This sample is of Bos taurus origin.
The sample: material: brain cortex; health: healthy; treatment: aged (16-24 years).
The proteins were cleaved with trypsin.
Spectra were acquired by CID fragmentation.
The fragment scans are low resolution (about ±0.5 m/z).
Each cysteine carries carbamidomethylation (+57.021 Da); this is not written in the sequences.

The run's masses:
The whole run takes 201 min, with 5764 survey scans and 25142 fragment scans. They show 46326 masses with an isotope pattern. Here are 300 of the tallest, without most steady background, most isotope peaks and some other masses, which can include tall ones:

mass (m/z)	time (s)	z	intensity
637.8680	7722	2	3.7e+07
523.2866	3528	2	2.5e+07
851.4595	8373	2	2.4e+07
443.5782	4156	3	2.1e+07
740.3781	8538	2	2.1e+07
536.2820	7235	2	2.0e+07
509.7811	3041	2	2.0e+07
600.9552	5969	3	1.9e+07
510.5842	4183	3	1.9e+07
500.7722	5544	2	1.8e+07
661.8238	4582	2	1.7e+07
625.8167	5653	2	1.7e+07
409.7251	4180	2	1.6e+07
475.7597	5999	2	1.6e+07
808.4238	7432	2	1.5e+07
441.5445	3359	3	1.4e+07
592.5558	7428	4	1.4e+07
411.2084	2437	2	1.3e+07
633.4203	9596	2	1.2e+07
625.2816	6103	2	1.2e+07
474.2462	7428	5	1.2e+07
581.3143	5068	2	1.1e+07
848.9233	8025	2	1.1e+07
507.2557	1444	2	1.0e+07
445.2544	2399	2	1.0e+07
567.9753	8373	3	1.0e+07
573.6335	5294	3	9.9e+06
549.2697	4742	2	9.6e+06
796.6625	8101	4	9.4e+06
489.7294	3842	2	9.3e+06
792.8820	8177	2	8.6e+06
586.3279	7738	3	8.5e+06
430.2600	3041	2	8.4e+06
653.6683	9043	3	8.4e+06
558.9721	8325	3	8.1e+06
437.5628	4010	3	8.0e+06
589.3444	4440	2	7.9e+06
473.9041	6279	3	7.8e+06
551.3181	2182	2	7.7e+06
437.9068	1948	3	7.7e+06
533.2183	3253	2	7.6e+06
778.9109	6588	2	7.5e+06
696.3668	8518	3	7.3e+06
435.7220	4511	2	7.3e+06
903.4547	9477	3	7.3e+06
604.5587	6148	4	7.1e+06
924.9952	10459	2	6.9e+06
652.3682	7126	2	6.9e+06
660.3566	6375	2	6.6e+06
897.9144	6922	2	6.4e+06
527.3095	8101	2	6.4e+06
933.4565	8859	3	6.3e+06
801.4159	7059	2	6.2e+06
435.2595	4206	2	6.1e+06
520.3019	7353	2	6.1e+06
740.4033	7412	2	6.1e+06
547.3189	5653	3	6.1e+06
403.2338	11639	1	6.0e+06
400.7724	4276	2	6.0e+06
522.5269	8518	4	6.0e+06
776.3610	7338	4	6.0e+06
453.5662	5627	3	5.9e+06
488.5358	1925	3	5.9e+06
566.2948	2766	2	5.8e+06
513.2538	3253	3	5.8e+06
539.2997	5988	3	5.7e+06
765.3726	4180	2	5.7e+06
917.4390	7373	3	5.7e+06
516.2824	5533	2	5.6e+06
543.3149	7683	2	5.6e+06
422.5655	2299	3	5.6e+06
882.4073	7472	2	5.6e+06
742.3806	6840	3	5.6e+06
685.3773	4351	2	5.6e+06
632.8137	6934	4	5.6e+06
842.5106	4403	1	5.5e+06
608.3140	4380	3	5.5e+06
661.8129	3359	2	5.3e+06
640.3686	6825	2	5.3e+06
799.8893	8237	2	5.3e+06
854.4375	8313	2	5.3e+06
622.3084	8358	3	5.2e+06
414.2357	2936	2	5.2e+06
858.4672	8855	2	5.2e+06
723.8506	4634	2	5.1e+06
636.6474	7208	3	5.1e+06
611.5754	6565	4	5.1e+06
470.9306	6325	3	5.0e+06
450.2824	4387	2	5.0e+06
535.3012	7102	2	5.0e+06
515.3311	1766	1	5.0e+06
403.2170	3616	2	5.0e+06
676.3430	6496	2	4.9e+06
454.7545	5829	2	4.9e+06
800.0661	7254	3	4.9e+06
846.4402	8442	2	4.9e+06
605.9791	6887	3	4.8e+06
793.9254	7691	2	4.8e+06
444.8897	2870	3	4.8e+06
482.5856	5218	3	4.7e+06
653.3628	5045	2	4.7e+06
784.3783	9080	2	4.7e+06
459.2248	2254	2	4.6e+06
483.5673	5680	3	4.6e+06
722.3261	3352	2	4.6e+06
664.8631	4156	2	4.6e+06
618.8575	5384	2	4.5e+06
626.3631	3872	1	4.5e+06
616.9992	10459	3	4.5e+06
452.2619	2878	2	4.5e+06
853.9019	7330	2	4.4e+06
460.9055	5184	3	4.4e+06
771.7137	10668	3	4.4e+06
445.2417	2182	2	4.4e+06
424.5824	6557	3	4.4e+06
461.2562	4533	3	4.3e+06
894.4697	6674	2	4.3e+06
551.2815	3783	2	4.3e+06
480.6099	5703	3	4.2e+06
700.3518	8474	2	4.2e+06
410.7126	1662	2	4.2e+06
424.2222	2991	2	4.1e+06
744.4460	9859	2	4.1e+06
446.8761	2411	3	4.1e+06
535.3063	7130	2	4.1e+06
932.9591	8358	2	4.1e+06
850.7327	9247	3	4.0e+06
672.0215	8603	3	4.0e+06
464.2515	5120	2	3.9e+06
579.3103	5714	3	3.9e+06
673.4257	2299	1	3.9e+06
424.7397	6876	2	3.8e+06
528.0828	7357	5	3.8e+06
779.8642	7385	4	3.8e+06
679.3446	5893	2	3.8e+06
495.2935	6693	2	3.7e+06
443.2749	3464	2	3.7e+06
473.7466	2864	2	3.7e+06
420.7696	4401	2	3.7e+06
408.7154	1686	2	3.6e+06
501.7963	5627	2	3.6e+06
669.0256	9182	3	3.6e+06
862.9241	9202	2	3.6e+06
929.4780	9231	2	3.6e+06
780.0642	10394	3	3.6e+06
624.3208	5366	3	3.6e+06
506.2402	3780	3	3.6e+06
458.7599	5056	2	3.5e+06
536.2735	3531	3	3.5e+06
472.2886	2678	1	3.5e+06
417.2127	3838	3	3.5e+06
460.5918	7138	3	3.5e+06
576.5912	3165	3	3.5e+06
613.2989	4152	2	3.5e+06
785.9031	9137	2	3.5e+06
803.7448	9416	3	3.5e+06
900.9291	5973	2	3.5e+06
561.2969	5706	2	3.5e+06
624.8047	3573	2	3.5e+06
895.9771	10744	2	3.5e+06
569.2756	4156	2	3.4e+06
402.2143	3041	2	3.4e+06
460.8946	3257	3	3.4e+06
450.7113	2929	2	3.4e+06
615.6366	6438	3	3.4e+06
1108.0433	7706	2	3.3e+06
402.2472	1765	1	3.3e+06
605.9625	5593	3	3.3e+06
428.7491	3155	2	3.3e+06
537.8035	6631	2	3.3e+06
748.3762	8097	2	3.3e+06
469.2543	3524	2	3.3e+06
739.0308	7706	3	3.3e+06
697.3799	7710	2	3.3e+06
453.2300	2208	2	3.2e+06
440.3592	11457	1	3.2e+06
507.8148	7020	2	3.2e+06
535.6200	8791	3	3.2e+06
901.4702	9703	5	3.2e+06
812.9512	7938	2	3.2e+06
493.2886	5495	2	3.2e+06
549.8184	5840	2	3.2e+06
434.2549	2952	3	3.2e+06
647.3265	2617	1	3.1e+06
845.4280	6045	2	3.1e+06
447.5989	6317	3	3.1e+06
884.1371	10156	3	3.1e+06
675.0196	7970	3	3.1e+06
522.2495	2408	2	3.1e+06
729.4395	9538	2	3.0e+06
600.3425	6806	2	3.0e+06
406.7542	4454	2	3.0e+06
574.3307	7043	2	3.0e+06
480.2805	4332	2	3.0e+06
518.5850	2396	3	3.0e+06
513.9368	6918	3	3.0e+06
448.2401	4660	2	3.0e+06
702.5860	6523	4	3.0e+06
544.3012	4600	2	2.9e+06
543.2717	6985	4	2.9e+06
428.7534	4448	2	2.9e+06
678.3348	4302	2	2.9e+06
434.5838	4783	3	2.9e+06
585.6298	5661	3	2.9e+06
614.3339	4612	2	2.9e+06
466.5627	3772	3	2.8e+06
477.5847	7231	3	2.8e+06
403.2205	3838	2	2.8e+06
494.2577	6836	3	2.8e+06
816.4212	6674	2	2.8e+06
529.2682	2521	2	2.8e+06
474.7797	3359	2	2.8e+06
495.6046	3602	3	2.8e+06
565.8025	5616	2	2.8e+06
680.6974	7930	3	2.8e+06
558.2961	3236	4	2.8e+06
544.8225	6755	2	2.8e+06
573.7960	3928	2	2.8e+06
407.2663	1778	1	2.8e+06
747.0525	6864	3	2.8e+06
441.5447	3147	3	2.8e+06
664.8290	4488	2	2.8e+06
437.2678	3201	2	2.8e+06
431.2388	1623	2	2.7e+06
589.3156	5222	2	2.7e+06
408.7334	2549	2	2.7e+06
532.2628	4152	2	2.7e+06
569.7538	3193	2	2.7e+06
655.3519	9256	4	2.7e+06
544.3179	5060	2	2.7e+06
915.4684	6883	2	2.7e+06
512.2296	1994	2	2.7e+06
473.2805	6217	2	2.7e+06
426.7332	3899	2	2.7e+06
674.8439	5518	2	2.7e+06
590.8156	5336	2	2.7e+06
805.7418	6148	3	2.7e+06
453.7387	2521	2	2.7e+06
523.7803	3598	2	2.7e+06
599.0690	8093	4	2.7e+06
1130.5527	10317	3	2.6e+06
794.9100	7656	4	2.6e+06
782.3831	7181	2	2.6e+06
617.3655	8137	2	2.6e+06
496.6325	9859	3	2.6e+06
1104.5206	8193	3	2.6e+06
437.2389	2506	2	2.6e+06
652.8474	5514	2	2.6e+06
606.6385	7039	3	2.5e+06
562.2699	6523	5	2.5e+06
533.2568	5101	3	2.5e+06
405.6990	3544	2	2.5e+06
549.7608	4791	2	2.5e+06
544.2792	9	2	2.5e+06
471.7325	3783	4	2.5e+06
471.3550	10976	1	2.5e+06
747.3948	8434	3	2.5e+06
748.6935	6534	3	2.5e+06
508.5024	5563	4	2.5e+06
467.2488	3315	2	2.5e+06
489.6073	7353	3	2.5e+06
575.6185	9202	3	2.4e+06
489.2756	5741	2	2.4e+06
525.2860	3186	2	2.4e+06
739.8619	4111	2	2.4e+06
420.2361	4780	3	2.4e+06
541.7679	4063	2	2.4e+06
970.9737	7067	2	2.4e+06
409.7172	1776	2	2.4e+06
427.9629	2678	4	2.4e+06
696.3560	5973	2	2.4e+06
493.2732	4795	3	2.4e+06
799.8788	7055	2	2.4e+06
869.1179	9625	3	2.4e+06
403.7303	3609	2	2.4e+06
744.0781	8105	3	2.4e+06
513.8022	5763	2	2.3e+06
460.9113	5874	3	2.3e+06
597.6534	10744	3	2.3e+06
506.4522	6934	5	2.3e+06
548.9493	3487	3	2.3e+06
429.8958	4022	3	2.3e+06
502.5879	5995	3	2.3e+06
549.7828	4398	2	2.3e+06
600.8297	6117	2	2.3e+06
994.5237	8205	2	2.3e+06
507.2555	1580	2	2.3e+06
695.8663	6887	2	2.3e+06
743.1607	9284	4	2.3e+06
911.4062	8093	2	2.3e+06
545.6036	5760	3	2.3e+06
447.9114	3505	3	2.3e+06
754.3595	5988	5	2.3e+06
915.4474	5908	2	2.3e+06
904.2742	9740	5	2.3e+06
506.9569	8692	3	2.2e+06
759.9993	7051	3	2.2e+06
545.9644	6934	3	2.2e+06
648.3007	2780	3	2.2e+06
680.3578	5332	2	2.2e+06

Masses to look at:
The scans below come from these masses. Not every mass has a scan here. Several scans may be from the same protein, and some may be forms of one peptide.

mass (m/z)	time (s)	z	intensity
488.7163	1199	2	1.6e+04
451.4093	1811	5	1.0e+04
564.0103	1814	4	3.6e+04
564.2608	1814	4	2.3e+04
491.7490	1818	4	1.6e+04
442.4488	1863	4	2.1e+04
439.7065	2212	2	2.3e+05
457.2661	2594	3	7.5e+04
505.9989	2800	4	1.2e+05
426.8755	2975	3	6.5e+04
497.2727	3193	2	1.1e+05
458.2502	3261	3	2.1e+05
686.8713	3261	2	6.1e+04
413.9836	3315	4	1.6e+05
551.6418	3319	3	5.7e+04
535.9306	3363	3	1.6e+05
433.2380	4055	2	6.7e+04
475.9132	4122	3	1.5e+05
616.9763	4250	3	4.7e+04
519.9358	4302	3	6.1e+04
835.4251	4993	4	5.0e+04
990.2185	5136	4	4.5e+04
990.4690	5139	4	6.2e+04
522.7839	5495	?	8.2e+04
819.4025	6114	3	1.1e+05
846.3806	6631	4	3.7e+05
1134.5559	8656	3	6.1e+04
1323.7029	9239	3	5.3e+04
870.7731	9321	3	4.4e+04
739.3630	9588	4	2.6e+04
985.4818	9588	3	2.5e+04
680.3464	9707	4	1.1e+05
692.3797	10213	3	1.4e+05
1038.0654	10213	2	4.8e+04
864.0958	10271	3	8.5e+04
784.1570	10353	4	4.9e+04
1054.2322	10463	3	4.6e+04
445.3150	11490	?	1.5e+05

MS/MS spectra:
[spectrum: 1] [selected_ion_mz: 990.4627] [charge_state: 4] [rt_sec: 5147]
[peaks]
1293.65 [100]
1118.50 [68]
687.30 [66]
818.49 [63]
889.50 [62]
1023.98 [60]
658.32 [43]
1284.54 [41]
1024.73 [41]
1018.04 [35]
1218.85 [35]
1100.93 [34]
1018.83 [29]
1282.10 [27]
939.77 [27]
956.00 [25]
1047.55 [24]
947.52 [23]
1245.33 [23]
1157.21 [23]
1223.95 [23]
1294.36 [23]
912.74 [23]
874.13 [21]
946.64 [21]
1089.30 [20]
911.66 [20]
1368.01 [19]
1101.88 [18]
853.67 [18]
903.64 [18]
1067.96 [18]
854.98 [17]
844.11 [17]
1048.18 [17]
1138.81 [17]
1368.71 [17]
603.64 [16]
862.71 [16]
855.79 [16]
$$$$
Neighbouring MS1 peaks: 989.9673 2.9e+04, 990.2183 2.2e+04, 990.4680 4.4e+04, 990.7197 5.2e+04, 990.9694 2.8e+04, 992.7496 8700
Candidates:
* KPSPSQGPSGAGATN(deam)GPTETSPKPPGPTPADAEACPAWER as its M+2 isotope: fairly confident, 85%
Ions assigned:
y5+	658.32
y6+	818.49
y7+	889.50
y17++	911.66
y20++	1067.96
y21++	1118.50
y24++	1282.10
y24+++	854.98
y25+++	874.13
y26++	1368.01
b20++	912.74
b21++	956.00
b34+++	1047.55
b35+++	1100.93
b38+++	1218.85
b20-H2O++	903.64
b33+++ or y19++	1023.98

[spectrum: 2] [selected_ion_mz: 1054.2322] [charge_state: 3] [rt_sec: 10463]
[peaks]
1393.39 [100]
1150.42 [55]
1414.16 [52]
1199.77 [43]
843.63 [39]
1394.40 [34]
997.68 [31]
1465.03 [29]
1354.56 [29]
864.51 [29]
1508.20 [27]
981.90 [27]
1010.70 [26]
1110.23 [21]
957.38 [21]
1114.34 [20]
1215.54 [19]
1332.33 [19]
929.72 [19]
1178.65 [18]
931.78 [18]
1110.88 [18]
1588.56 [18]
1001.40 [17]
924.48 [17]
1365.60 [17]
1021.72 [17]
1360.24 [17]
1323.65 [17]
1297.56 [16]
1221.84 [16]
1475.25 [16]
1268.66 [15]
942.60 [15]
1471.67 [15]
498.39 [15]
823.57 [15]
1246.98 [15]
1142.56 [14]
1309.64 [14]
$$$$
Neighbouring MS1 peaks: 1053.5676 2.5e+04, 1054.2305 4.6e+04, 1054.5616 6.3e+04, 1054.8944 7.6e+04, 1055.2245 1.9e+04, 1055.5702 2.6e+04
Candidates:
* KIPDPEAIPPNILSYLVTGISVNCAYTSK: fairly confident, 90%
Ions assigned:
y4+	498.39
y7+	843.63
y8+	942.60
y10+	1142.56
y11+	1199.77
y25++	1354.56
b8+	864.51
b18++	981.90
b21++	1110.23
b25++	1332.33
b26++	1414.16
y8-H2O+	924.48
y17-H2O++	929.72
b19-H2O++	1001.40
b28++ or y28-H2O++	1508.20

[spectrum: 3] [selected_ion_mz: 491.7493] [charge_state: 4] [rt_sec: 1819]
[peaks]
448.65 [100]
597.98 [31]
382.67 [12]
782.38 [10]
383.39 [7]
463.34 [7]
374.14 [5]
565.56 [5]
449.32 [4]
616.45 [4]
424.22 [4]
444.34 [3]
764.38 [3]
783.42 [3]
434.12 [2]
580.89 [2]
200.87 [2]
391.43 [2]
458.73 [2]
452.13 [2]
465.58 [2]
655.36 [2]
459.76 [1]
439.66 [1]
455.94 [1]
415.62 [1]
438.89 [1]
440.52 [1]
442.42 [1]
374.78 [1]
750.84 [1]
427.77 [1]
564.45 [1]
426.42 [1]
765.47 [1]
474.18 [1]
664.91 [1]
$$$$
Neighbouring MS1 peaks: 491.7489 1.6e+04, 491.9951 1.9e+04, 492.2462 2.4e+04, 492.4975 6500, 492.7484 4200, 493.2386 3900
Candidates:
* (pyro)-QINKLSDQSANSNSVFTK: tentative, 60%
Ions assigned:
y8++	448.65
y16+++	580.89
b7-H2O++ or y7-H2O++	382.67
y7+ or b7+	782.38

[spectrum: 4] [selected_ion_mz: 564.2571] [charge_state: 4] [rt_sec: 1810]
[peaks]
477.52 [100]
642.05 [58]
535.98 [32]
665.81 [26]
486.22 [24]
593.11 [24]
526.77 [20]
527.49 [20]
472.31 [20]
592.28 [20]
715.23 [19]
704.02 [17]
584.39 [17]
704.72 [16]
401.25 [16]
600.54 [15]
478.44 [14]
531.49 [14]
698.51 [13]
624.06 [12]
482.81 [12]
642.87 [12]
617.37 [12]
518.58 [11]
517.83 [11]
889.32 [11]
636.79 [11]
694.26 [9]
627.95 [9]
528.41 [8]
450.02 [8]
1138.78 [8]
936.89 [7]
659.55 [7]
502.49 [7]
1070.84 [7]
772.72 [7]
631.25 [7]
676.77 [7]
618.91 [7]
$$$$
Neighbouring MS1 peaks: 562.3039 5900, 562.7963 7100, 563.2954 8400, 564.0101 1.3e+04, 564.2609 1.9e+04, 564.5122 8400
Candidates:
* GSDSEHRETAPDQKDQAPER as its M+1 isotope: leaning, 70%
* GSDSEHR(cit)ETAPDQKDQAPER: doubtful, 5%
A deamidated peptide is hard to tell from a heavier isotope of the unmodified one.
Ions assigned under the best match:
y3+	401.25
y4+	472.31
y5+	600.54
y6+	715.23
y10++	592.28
y11++	627.95
y15++	889.32
y18+++	704.02
b8++	450.02
b10++	535.98
b11++	584.39
b12++	642.05
y11-H2O++	618.91
b10-H2O++	526.77

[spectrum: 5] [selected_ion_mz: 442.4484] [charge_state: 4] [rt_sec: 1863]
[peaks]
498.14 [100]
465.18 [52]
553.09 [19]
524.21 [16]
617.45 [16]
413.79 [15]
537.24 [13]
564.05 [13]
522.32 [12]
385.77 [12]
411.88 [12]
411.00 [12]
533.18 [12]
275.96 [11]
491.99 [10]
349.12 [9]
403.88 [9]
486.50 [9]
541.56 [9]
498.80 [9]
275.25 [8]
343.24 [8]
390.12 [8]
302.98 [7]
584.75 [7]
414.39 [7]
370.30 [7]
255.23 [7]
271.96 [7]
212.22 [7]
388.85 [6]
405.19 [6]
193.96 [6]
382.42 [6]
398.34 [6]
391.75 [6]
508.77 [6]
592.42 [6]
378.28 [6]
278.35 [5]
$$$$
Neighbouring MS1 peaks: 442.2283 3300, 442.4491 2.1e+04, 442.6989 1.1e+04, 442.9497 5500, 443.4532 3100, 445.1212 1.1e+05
Candidates:
* DCVCKGGEGAEAEEKK: confident, 99%
Ions assigned:
y2+	275.25
y4+	533.18
y10++	524.21
y11++	553.09
y13+++	465.18
y14+++	498.14
b2+	275.96

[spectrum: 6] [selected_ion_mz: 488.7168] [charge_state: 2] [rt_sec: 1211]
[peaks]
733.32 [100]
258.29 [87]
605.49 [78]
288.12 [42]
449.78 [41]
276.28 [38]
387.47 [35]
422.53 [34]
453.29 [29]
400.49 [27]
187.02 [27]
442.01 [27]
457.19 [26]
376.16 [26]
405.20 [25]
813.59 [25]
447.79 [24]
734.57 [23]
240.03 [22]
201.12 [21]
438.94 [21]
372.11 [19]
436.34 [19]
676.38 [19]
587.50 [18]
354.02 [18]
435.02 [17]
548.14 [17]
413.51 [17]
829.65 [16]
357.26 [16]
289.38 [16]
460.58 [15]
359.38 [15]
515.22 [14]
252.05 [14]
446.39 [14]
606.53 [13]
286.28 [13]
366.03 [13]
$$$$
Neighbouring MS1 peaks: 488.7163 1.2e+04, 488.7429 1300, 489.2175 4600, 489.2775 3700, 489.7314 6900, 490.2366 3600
Candidates:
* GGEGAEAEEK: confident, 99%
Ions assigned:
y2+	276.28
y3+	405.20
y5+	605.49
y6+	676.38
y7+	733.32
b5+	372.11
b5-H2O+	354.02
y5+ iso1	606.53

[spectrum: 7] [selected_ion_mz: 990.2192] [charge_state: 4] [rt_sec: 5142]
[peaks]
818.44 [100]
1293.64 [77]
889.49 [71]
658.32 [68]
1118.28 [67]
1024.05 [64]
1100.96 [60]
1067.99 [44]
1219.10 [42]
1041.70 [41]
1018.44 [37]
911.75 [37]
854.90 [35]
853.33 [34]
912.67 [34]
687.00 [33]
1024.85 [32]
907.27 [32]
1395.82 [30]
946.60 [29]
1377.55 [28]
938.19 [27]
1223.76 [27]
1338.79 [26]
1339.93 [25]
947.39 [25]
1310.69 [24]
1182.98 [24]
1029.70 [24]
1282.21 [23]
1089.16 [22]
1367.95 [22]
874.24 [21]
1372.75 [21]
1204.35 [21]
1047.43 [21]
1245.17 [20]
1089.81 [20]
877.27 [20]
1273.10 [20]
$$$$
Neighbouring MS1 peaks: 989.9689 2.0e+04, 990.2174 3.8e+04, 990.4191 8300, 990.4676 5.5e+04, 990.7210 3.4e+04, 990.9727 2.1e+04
Candidates:
* KPSPSQGPSGAGATN(deam)GPTETSPKPPGPTPADAEACPAWER as its M+1 isotope: leaning, 80%
* KPSPSQGPSGAGATNGPTETSPKPPGPTPADAEACPAWER as its M+2 isotope: doubtful, 5%
A deamidated peptide is hard to tell from a heavier isotope of the unmodified one.
Ions assigned under the best match:
y5+	658.32
y6+	818.44
y7+	889.49
y8+	1018.44
y10+	1204.35
y12+	1372.75
y12++	687.00
y20++	1067.99
y21++	1118.28
y22++	1182.98
y24+++	854.90
y26++	1367.95
b14+	1223.76
b15+	1338.79
b16+	1395.82
b30++	1377.55
b34+++	1047.43
b35+++	1100.96
b15+ iso1	1339.93

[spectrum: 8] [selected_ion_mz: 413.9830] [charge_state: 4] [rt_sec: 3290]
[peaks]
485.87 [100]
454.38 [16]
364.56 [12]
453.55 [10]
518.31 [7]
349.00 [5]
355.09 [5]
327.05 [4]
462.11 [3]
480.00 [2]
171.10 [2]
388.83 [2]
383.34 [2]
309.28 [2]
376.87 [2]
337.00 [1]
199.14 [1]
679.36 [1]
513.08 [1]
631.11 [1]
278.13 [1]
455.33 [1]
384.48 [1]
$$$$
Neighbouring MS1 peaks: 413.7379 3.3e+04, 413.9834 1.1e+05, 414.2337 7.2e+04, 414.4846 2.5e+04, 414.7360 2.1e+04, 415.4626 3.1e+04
Candidates:
* ANVNSTITVTMKVFK: fairly confident, 90%
Ions assigned:
b5+	485.87

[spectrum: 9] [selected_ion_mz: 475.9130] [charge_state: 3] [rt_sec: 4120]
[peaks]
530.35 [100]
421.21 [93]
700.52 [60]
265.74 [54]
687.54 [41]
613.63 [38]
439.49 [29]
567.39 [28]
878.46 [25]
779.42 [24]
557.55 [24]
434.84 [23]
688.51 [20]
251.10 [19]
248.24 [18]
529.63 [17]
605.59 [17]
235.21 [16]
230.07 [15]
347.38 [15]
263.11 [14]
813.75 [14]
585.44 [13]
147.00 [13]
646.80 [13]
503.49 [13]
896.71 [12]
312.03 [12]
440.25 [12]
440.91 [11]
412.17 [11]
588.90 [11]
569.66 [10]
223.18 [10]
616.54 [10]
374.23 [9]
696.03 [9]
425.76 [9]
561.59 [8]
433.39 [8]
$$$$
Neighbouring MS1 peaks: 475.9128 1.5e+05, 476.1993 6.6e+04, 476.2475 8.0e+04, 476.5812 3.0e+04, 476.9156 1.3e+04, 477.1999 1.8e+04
Candidates:
* EKEVVPDVPEER: fairly confident, 90%
Ions assigned:
y3+	433.39
y4+	530.35
y4++	265.74
y7++	421.21
b5-H2O+	567.39
b7-H2O+	779.42
b8-H2O+	878.46
a2+	230.07

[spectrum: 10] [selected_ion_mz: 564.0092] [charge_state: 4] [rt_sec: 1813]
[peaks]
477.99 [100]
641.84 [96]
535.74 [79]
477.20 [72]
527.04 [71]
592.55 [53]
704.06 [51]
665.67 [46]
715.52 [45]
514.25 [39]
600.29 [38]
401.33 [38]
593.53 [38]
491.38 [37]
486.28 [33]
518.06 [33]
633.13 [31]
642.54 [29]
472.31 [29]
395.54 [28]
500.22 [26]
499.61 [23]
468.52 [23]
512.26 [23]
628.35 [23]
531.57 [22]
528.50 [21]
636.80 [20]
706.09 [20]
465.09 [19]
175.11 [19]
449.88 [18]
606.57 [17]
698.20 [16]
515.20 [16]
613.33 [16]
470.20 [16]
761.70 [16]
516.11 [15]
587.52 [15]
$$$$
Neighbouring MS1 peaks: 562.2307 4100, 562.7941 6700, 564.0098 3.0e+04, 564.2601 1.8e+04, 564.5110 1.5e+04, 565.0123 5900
Candidates:
* GSDSEHRETAPDQKDQAPER: confident, 99%
Ions assigned:
y1+	175.11
y3+	401.33
y4+	472.31
y5+	600.29
y6+	715.52
y8++	486.28
y10++	592.55
y10+++	395.54
y17+++	665.67
y18+++	704.06
b6+	613.33
b8++	449.88
b9++	500.22
b10++	535.74
b12++	641.84
b13++	706.09

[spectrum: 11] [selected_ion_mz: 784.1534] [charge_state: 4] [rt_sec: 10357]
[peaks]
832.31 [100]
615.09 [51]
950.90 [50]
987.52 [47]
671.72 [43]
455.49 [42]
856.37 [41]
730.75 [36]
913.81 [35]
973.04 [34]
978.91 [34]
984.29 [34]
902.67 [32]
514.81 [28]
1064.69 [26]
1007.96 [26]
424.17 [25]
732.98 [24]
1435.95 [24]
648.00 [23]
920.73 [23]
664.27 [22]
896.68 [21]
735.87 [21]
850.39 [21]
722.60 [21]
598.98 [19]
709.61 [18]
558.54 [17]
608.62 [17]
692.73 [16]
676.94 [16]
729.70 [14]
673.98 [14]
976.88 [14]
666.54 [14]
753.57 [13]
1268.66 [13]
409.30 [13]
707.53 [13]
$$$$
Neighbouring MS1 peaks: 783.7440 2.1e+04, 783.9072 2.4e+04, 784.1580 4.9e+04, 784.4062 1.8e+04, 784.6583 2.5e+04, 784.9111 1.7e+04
Candidates:
* VAMNVYELSSAAGLPCEIDPALVVALSSQ(deam)K: tentative, 55%
Ions assigned:
y8+	832.31
y12++	615.09
y13++	671.72
y14++	735.87
y17++	920.73
b17++	896.68

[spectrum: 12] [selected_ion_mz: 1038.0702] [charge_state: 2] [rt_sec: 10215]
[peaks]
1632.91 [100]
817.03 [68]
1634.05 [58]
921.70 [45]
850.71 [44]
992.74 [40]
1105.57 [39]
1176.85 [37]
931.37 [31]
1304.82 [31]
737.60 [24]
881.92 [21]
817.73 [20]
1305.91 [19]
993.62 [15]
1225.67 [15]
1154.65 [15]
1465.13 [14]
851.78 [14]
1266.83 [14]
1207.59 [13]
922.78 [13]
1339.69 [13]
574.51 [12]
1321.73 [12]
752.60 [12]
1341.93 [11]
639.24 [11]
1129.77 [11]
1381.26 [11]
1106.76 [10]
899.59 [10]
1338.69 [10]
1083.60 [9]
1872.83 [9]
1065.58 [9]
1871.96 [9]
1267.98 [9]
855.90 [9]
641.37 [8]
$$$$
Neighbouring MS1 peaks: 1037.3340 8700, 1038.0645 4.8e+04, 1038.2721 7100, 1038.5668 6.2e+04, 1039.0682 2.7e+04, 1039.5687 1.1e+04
Candidates:
* TLVEPACGAALAAIYSGLLGK: confident, 99%
Ions assigned:
y6+	574.51
y7+	737.60
y8+	850.71
y9+	921.70
y10+	992.74
y11+	1105.57
y12+	1176.85
y14+	1304.82
y15+	1465.13
y17+	1632.91
y17++	817.03
y18++	881.92
y19++	931.37
b9+	899.59
b11+	1083.60
b12+	1154.65
b13+	1225.67
b14+	1338.69
b19+	1871.96
b11-H2O+	1065.58
b13-H2O+	1207.59
y8+ iso1	851.78
y9+ iso1	922.78
y10+ iso1	993.62
y11+ iso1	1106.76
y14+ iso1	1305.91
y17+ iso1	1634.05
b19+ iso1	1872.83

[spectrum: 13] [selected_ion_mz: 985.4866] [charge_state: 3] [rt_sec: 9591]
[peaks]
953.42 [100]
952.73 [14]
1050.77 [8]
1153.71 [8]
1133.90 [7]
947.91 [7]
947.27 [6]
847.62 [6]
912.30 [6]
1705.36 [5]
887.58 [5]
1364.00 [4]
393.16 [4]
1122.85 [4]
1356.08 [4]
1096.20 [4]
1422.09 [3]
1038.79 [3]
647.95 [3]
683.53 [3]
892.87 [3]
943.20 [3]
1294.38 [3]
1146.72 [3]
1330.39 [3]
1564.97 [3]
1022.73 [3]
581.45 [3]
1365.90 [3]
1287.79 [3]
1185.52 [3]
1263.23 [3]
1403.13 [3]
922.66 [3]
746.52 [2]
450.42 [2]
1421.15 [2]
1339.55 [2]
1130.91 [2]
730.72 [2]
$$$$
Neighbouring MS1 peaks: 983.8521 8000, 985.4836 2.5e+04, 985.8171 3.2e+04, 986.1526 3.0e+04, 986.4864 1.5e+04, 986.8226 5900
Candidates:
* RLS(ph)LEAEGAGEGAAAAGAELSALEEAFRK: fairly confident, 90%
Ions assigned:
y3+	450.42
y7+	892.87
y9+	1050.77
y12+	1364.00
y13+	1421.15
y14++	746.52
y22++	1038.79
y13-H2O+	1403.13
y27-H3PO4++	1294.38
b14-H3PO4++	647.95
b15-H3PO4+	1365.90
b15-H3PO4++	683.53
b18-H3PO4+	1564.97
b19-H3PO4++	847.62
b21-H3PO4++	947.91
b28-H3PO4++	1356.08

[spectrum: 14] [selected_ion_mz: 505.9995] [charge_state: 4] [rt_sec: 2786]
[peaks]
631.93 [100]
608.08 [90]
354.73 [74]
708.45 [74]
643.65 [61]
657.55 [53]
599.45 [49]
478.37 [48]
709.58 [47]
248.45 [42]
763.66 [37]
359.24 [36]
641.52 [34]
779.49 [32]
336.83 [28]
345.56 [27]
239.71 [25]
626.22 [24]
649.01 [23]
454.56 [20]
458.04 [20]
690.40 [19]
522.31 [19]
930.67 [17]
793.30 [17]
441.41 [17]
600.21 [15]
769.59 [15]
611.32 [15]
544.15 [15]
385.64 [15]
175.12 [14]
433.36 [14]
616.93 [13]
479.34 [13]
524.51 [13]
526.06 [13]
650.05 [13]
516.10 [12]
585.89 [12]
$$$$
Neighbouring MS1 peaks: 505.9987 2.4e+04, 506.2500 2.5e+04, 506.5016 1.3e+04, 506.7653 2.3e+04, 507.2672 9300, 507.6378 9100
Candidates:
* KAEEEREGEVGVPDHSPR: confident, 99%
Ions assigned:
y1+	175.12
y3+	359.24
y5+	611.32
y6+	708.45
y6++	354.73
y14+++	522.31
y17+++	631.93
b12++	657.55
b14++	763.66
y6-H2O+	690.40
b11++ or y16+++	608.08

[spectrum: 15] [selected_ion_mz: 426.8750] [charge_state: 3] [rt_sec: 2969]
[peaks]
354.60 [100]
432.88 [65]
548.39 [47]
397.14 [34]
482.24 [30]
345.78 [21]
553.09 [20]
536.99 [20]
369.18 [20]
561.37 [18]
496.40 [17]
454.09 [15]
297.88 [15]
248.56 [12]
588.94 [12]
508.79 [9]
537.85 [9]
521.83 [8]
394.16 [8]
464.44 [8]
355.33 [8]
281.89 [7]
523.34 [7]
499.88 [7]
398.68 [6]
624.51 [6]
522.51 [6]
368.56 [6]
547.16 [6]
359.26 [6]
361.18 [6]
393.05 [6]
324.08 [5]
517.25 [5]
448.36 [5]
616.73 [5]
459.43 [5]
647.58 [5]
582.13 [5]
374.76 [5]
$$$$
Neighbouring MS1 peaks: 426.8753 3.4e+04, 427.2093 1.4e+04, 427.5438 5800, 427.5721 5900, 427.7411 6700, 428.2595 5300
Candidates:
* EGEVGVPDHSPR: confident, 99%
Ions assigned:
y3+	359.26
y4+	496.40
y4++	248.56
y6++	354.60
y8++	432.88
y9++	482.24
b11++	553.09
y6-H2O++	345.78
b4-H2O+	397.14

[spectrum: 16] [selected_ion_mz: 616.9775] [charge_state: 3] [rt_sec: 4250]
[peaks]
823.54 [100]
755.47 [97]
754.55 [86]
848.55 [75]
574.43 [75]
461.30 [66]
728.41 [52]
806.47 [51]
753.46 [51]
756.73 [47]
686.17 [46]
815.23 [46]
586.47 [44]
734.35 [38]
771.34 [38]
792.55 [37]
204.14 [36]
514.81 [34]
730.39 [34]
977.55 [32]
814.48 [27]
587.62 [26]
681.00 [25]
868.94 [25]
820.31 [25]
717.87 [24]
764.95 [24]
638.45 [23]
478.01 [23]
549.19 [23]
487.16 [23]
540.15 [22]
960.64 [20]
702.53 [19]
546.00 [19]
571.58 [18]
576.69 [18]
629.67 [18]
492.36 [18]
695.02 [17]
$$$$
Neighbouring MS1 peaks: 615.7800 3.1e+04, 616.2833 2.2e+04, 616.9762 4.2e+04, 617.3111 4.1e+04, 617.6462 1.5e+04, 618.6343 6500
Candidates:
* TKENINATENCISAVGK: confident, 99%
Ions assigned:
y2+	204.14
y5+	461.30
y6+	574.43
y7+	734.35
y8+	848.55
y9+	977.55
y10++	540.15
b5+	586.47
b7+	771.34
b11++	638.45
b12++	695.02
b15++	823.54
b7-H2O+	753.46
b9-H2O++	492.36
b14-H2O++	764.95
b15-H2O++	814.48
b11-H2O++ or b11-NH3++	629.67

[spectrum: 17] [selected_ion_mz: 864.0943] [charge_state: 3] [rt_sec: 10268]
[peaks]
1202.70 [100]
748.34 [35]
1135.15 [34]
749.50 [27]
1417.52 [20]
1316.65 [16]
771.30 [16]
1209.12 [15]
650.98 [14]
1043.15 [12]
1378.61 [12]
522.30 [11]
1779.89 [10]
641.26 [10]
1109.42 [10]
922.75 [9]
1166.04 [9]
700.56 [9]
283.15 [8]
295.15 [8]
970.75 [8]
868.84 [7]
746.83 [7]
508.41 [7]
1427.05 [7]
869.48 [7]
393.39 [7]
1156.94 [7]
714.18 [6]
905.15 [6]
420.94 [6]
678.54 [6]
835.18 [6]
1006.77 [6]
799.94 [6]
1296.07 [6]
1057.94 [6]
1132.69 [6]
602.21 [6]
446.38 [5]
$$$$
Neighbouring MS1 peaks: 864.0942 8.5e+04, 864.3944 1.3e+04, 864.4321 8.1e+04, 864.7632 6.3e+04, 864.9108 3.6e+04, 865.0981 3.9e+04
Candidates:
* LSLEAEGAGEGAAAAGAELSALEEAFR: fairly confident, 90%
Ions assigned:
y3+	393.39
y4+	522.30
y8+	922.75
b7+	700.56
b8+	771.30
b16++	678.54
b17++	714.18
b19++	835.18
b22++	970.75
b25++	1135.15
b15-H2O++	641.26
b20-H2O++	869.48
b21-H2O++	905.15

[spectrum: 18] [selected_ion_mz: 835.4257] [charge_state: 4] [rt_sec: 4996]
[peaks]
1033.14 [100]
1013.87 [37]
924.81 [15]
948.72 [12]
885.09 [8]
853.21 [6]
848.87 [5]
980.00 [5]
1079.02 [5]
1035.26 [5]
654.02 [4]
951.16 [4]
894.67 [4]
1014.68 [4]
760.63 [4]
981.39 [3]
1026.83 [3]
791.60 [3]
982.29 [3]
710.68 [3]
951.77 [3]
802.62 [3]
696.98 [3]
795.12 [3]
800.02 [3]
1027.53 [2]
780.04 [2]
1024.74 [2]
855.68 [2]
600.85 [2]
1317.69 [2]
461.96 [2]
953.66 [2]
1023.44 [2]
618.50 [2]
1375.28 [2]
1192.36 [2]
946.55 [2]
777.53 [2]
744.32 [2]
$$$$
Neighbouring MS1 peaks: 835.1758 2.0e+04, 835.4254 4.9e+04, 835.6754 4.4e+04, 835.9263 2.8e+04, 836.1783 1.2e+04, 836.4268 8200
Candidates:
* NQGPVATEPDKDQGPVGPGPLKDQGPGIQEPSK as its M+1 isotope: leaning, 65%
Ions assigned:
y17++	853.21
y19++	951.16
y27+++	924.81
y30+++	1013.87
y10-NH3+	1023.44

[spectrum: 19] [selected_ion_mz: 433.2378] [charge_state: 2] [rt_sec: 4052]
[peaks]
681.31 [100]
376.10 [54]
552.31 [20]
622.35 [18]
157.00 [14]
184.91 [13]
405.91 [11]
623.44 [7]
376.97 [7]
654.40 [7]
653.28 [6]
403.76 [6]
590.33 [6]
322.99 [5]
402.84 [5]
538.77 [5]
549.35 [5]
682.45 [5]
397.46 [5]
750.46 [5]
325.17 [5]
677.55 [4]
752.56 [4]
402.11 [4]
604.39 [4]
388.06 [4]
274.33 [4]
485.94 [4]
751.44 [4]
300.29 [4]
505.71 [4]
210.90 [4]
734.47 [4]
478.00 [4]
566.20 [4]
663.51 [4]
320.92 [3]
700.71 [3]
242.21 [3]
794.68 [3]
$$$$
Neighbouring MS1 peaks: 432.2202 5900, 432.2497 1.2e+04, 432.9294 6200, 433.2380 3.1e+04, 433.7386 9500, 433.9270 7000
Candidates: not identified

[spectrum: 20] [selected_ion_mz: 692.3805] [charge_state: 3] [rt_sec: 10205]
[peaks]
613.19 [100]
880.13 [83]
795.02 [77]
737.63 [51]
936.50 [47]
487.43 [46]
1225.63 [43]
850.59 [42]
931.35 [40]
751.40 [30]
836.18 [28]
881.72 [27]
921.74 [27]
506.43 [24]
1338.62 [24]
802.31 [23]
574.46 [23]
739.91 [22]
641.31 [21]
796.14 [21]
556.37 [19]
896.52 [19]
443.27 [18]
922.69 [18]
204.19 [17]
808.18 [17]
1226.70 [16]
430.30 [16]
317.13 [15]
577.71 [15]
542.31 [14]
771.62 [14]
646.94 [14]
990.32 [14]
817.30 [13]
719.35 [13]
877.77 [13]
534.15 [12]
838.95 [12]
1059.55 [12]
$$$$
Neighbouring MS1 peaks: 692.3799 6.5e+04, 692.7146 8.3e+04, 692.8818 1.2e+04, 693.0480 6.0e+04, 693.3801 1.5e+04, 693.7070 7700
Same neutral mass as scan 12, in a different charge state and at about the same time. The peaks in common include scan 12's b14+, y6+, y7+, y8+, y9+, y17++, y18++ and y19++.
Candidates:
* TLVEPACGAALAAIYSGLLGK: confident, 99%
Ions assigned:
y2+	204.19
y3+	317.13
y4+	430.30
y5+	487.43
y6+	574.46
y7+	737.63
y8+	850.59
y9+	921.74
y17++	817.30
y18++	881.72
y19++	931.35
b4+	443.27
b7+	771.62
b11++	542.31
b12++	577.71
b13+	1225.63
b13++	613.19
b14+	1338.62
b15++	751.40
b16++	795.02
b18++	880.13
b19++	936.50
y6-H2O+	556.37
y7-H2O+	719.35
y17-H2O++	808.18
y9+ iso1	922.69
b13+ iso1	1226.70

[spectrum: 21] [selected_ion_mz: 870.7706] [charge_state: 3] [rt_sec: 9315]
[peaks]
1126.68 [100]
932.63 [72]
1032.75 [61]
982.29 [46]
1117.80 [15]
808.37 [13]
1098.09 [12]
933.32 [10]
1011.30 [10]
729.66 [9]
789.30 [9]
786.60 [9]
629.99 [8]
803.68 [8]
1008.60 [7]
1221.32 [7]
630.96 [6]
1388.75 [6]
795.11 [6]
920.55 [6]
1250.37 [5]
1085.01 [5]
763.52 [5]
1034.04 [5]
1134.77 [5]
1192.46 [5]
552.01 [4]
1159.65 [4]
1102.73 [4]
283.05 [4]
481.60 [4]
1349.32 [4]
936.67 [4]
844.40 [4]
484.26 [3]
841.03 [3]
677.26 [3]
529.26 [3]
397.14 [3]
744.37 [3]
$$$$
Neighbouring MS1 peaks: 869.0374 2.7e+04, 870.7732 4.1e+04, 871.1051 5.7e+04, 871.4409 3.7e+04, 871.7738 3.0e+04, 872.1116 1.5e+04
Candidates:
* GLGMGMTVPISFAVFPSDDGDLQKK: fairly confident, 90%
Ions assigned:
y10+	1102.73
y17++	932.63
y18++	982.29
y19++	1032.75
y20++	1098.09
y21++	1126.68
y22++	1192.46
b9+	844.40
y21-H2O++	1117.80
y22-H2O+++	789.30
b6-H2O+	529.26
b23-H2O++	1159.65

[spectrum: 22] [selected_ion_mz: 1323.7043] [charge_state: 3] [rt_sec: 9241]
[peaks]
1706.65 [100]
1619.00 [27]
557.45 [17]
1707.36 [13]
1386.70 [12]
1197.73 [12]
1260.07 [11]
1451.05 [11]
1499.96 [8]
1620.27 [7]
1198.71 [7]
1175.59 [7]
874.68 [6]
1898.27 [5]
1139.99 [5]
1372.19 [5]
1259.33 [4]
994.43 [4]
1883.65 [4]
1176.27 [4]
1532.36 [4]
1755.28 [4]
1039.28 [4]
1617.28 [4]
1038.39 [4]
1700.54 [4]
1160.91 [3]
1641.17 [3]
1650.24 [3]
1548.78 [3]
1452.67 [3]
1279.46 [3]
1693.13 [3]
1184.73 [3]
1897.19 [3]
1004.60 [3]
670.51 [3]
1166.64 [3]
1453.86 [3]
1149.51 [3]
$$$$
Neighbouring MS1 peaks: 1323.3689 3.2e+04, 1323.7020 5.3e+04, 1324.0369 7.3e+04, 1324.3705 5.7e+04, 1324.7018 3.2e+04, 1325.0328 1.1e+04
Candidates:
* TIQLLPEQDKAIVLETVEAEEPAGPVPETEALPGDLR as its M+1 isotope: fairly confident, 85%
Ions assigned:
y5+	557.45
y6+	670.51
y11+	1197.73
y14+	1451.05
y16+	1619.00
y17++	874.68
y20++	1039.28
y32++	1700.54
b26++	1386.70
b31++	1650.24
b32++	1706.65
b33++	1755.28
b24-H2O++	1279.46
b31-H2O++	1641.17
b23++ or y24++	1260.07
y11+ iso1	1198.71

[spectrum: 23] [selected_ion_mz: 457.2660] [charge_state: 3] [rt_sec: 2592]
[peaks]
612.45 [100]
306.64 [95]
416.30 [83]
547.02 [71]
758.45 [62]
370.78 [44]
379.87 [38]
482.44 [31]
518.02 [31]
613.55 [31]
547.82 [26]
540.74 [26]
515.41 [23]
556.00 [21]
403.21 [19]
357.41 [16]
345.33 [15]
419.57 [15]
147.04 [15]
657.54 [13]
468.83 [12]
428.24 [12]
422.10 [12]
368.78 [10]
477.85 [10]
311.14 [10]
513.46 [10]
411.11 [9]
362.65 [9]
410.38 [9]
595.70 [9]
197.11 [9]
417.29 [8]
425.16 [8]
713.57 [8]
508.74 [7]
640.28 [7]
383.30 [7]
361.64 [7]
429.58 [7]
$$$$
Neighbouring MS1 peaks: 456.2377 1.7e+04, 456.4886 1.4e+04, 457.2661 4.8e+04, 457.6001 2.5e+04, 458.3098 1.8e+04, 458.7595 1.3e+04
Candidates:
* KKAEEATPVAAVR: fairly confident, 90%
Ions assigned:
y3+	345.33
y4+	416.30
y5+	515.41
y6+	612.45
y6++	306.64
y7+	713.57
y7++	357.41
b6+	657.54
b7+	758.45
b7++	379.87
b8++	428.24
b9++	477.85
b10++	513.46
b7-H2O++	370.78
b9-H2O++	468.83
y4+ iso1	417.29
y6+ iso1	613.55

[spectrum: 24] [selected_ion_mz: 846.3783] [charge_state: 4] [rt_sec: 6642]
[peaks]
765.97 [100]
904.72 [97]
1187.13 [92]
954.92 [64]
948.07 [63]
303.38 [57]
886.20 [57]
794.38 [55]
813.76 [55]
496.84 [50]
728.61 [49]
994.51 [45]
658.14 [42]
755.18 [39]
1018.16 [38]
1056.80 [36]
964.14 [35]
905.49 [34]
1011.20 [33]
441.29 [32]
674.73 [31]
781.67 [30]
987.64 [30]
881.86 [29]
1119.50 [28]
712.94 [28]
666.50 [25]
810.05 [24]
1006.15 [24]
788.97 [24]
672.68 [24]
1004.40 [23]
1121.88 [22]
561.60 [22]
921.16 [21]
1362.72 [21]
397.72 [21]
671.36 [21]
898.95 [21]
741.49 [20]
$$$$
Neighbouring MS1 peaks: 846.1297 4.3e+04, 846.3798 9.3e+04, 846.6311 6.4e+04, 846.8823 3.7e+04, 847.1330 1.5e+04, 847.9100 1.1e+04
Candidates:
* MTVAHMWFDNQIHEADTTEDQ(deam)SGATFDKR: tentative, 45%
* MTVAHMWFDNQIHEADTTEDQSGATFDKR as its M+1 isotope: doubtful, 35%
* MTVAHMWFDN(deam)QIHEADTTEDQSGATFDKR: doubtful, 5%
* MTVAHMWFDNQ(deam)IHEADTTEDQSGATFDKR: doubtful, 5%
Ions assigned under the best match:
y2+	303.38
y5+	666.50
y7+	794.38
y7++	397.72
y8++	441.29
y17++	954.92
y18+++	674.73
y25+++	994.51
y26+++	1018.16
b6+	671.36
b8+	1004.40
b9+	1119.50
b16++	964.14
b20++	1187.13
y23-H2O+++	898.95

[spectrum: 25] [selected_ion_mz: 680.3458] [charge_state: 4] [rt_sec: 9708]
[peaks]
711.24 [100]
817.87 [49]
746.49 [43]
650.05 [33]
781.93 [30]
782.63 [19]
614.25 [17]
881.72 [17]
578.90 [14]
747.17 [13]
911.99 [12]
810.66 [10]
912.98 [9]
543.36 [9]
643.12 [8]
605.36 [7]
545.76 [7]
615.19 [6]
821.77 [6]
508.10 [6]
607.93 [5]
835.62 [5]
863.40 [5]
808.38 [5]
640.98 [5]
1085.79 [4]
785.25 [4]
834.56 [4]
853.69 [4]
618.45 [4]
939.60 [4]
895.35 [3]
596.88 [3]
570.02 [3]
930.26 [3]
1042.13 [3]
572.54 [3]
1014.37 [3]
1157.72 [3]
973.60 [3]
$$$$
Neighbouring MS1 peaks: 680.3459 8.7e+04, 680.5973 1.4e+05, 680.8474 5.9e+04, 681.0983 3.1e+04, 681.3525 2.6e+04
Candidates:
* LSLEAEGAGEGAAAAGAELSALEEAFRK: fairly confident, 90%
Ions assigned:
y13++	711.24
y14++	746.49
y15++	781.93
y16++	817.87
y18++	881.72
b11+	1014.37
b12++	543.36
b13++	578.90
b14++	614.25
b15++	650.05

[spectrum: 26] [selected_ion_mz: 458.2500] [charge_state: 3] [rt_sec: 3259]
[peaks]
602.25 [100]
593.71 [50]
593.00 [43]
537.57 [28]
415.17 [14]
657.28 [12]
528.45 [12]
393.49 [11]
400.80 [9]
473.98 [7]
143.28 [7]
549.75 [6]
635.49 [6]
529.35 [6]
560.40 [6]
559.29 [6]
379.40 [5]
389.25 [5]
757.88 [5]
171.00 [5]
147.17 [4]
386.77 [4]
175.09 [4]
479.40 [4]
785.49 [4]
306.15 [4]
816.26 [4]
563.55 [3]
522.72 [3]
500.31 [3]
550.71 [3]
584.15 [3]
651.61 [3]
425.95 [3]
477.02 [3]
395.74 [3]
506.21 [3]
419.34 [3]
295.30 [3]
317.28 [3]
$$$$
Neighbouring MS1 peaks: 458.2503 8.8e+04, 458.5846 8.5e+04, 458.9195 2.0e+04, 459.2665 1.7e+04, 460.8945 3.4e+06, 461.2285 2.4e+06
Candidates:
* AVEQKEEAVLEK: confident, 98%
Ions assigned:
y1+	147.17
y3+	389.25
y5+	559.29
y9++	537.57
y10++	602.25
y11++	651.61
b2+	171.00
y9-H2O++	528.45
y10-H2O++	593.00
a6+	657.28

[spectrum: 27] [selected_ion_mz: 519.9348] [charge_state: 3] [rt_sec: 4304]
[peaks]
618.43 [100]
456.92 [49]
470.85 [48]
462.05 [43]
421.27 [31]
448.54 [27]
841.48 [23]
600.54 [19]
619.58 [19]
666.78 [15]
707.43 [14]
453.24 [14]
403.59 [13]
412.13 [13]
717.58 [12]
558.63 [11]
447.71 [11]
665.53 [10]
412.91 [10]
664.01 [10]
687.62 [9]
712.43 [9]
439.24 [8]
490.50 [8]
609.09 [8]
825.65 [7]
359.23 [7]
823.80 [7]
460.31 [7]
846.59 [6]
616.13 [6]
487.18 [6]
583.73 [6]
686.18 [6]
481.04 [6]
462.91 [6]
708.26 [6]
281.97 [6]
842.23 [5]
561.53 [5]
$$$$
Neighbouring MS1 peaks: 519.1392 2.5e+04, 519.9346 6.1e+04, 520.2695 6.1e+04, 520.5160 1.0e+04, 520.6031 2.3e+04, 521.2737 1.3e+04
Candidates:
* SGSGHTANEVGTLSLK: confident, 99%
Ions assigned:
y4+	460.31
y5+	561.53
y6+	618.43
y7+	717.58
y7++	359.23
y8+	846.59
y9++	481.04
y13++	664.01
y14++	707.43
b8+	712.43
b9+	841.48
b9++	421.27
b10++	470.85
y6-H2O+	600.54
b10-H2O++	462.05
b11-H2O++	490.50
y6+ iso1	619.58

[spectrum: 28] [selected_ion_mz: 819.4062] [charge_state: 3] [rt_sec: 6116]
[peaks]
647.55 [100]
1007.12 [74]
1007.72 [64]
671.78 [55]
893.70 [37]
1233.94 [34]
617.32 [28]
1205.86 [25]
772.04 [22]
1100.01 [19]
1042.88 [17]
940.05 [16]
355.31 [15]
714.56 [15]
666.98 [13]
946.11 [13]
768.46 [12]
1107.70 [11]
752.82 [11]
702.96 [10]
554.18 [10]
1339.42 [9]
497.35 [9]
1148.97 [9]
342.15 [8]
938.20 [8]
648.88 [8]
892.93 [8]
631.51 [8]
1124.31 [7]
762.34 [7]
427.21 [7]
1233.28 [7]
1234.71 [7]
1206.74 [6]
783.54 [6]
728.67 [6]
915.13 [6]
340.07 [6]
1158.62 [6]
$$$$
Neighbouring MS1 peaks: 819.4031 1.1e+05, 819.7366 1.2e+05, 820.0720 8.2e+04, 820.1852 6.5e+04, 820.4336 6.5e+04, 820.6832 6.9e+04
Candidates:
* QEDAPMIEPLVPEETKQTSGEK: fairly confident, 90%
Ions assigned:
y11++	617.32
y12++	666.98
y14++	772.04
y16++	892.93
y18++	1007.12
y18+++	671.78
y19++	1042.88
y20++	1100.01
b10+	1124.31
y13-H2O++	714.56
b4-NH3+	427.21

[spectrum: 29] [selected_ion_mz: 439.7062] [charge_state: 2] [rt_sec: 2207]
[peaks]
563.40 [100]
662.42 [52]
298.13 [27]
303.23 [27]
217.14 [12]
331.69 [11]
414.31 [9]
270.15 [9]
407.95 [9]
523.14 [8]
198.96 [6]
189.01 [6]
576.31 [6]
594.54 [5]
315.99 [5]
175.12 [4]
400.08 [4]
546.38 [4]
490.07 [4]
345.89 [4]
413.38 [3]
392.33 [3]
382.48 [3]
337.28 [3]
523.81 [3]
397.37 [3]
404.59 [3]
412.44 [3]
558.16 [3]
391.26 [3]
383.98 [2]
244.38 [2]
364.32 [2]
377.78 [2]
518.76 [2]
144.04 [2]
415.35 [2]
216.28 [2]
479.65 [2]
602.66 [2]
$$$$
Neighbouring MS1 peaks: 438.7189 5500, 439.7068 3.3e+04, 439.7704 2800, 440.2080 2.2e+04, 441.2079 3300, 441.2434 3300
Candidates:
* DTVMEQR: confident, 99%
Ions assigned:
y1+	175.12
y2+	303.23
y4+	563.40
y5+	662.42
y5++	331.69
b2+	217.14
b5+	576.31
y3-H2O+	414.31
y4-NH3+	546.38
b3-H2O+	298.13
y3-H2O+ iso1	415.35

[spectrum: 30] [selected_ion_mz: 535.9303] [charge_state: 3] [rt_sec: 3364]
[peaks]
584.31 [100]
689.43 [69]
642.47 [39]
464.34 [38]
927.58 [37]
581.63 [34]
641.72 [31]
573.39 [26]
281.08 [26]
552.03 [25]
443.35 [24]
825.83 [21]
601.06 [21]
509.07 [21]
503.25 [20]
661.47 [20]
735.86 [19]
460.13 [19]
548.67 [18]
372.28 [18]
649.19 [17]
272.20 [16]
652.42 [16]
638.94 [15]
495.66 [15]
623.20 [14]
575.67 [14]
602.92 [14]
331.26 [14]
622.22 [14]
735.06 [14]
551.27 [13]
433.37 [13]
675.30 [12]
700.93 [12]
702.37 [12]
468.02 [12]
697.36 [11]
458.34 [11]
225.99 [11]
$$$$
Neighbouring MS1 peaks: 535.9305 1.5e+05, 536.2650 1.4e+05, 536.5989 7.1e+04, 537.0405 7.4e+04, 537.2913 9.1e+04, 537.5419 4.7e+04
Candidates:
* EVTDKDQEFAAGPAK: confident, 99%
Ions assigned:
y4+	372.28
y5+	443.35
y7+	661.47
y7++	331.26
y11++	581.63
y12++	638.94
y13++	689.43
b5+	573.39
b8-H2O++	464.34
y9++ or y13+++	460.13

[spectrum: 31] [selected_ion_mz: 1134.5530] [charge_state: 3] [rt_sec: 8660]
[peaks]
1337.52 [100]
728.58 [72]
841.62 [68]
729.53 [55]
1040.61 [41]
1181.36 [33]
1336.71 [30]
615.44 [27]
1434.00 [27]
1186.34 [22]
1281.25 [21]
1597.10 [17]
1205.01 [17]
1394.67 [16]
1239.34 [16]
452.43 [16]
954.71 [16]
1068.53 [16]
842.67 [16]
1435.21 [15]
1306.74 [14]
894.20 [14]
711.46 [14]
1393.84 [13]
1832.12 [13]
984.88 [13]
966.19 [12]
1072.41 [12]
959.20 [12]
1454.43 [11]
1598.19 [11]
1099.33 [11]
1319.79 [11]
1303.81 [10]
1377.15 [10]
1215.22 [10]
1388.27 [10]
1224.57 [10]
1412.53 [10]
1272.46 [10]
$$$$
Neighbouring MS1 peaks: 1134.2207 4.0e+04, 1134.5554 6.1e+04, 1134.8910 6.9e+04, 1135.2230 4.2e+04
Candidates:
* IEGSDKVPVDPATYGQ(deam)FYGGDSYIILYNYR: tentative, 60%
* IEGSDKVPVDPATYGQFYGGDSYIILYNYR as its M+1 isotope: doubtful, 25%
A deamidated peptide is hard to tell from a heavier isotope of the unmodified one.
Ions assigned under the best match:
y3+	452.43
y4+	615.44
y5+	728.58
y6+	841.62
y7+	954.71
y10+	1319.79
y12+	1434.00
y13+	1597.10
y20++	1181.36
y21++	1239.34
y23++	1337.52
b10+	1040.61
b23++	1224.57
b24++	1281.25
b26++	1394.67
b24-H2O++	1272.46
b7-H2O+ or y5-NH3+	711.46
y6+ iso1	842.67
y13+ iso1	1598.19

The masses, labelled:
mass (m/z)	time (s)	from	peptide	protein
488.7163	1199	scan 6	GGEGAEAEEK	MT3
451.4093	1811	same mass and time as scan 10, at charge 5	GSDSEHRETAPDQKDQAPER	MAP1A
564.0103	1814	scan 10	GSDSEHRETAPDQKDQAPER	MAP1A
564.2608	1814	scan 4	GSDSEHRETAPDQKDQAPER as its M+1 isotope (uncertain)	MAP1A, if the peptide is right
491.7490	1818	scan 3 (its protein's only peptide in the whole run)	(pyro)-QINKLSDQSANSNSVFTK (uncertain)	TAX1BP1, if the peptide is right (rests on one peptide)
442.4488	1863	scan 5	DCVCKGGEGAEAEEKK	MT3
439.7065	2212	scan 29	DTVMEQR	MAP1A
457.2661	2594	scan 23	KKAEEATPVAAVR	EPB41L3
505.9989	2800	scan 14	KAEEEREGEVGVPDHSPR	MAP1A
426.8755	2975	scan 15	EGEVGVPDHSPR	MAP1A
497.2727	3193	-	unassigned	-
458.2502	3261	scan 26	AVEQKEEAVLEK	MAP1A
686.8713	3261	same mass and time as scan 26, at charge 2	AVEQKEEAVLEK	MAP1A
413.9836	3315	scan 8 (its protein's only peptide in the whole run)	ANVNSTITVTMKVFK	DOCK11 (rests on one peptide)
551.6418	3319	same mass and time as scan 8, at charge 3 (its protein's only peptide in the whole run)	ANVNSTITVTMKVFK	DOCK11 (rests on one peptide)
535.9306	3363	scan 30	EVTDKDQEFAAGPAK	EPB41L3
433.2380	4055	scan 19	unassigned	-
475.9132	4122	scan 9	EKEVVPDVPEER	MAP1A
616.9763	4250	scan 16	TKENINATENCISAVGK	IPO5
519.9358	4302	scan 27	SGSGHTANEVGTLSLK	OXR1
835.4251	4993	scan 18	NQGPVATEPDKDQGPVGPGPLKDQGPGIQEPSK as its M+1 isotope (uncertain)	MAP6, if the peptide is right
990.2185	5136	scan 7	KPSPSQGPSGAGATN(deam)GPTETSPKPPGPTPADAEACPAWER as its M+1 isotope (uncertain)	MAP1A
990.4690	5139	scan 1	KPSPSQGPSGAGATN(deam)GPTETSPKPPGPTPADAEACPAWER as its M+2 isotope	MAP1A
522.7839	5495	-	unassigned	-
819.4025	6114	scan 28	QEDAPMIEPLVPEETKQTSGEK	EPB41L3
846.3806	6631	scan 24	MTVAHMWFDNQIHEADTTEDQ(deam)SGATFDKR (modification uncertain)	ATP1A2
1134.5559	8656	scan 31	IEGSDKVPVDPATYGQ(deam)FYGGDSYIILYNYR (uncertain)	GSN
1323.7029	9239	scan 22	TIQLLPEQDKAIVLETVEAEEPAGPVPETEALPGDLR as its M+1 isotope	MAP1A
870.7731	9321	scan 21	GLGMGMTVPISFAVFPSDDGDLQKK	HEBP1
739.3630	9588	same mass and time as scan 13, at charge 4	RLS(ph)LEAEGAGEGAAAAGAELSALEEAFRK	TPPP
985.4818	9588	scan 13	RLS(ph)LEAEGAGEGAAAAGAELSALEEAFRK	TPPP
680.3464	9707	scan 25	LSLEAEGAGEGAAAAGAELSALEEAFRK	TPPP
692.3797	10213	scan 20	TLVEPACGAALAAIYSGLLGK	SDSL
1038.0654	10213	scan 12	TLVEPACGAALAAIYSGLLGK	SDSL
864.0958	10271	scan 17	LSLEAEGAGEGAAAAGAELSALEEAFR	TPPP
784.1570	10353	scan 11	VAMNVYELSSAAGLPCEIDPALVVALSSQ(deam)K (uncertain)	NCKAP1, if the peptide is right
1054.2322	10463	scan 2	KIPDPEAIPPNILSYLVTGISVNCAYTSK	ATP2B1
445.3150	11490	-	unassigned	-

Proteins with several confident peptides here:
- Scans 1, 7, 9, 10, 14, 15, 22, 26 and 29: 8 peptides of Microtubule associated protein 1A (MAP1A, A0A3Q1M9Z4). These scans cover residues 822-833, 1318-1354, 1611-1617, 1646-1665, 1932-1943, 2234-2251 and 2670-2709 of its 3122 residues. Scan 4 may belong here too.
- Scans 5 and 6: 2 peptides of Metallothionein-3 (MT3, P37359). These scans cover residues 48-63 of its 68 residues.
- Scans 13, 17 and 25: 3 peptides of Tubulin polymerization-promoting protein (TPPP, Q27957). These scans cover residues 28-56 of its 218 residues.
- Scans 23, 28 and 30: 3 peptides of Protein 4.1 (EPB41L3, E1B7S3). These scans cover residues 63-77, 488-500 and 773-794 of its 1095 residues.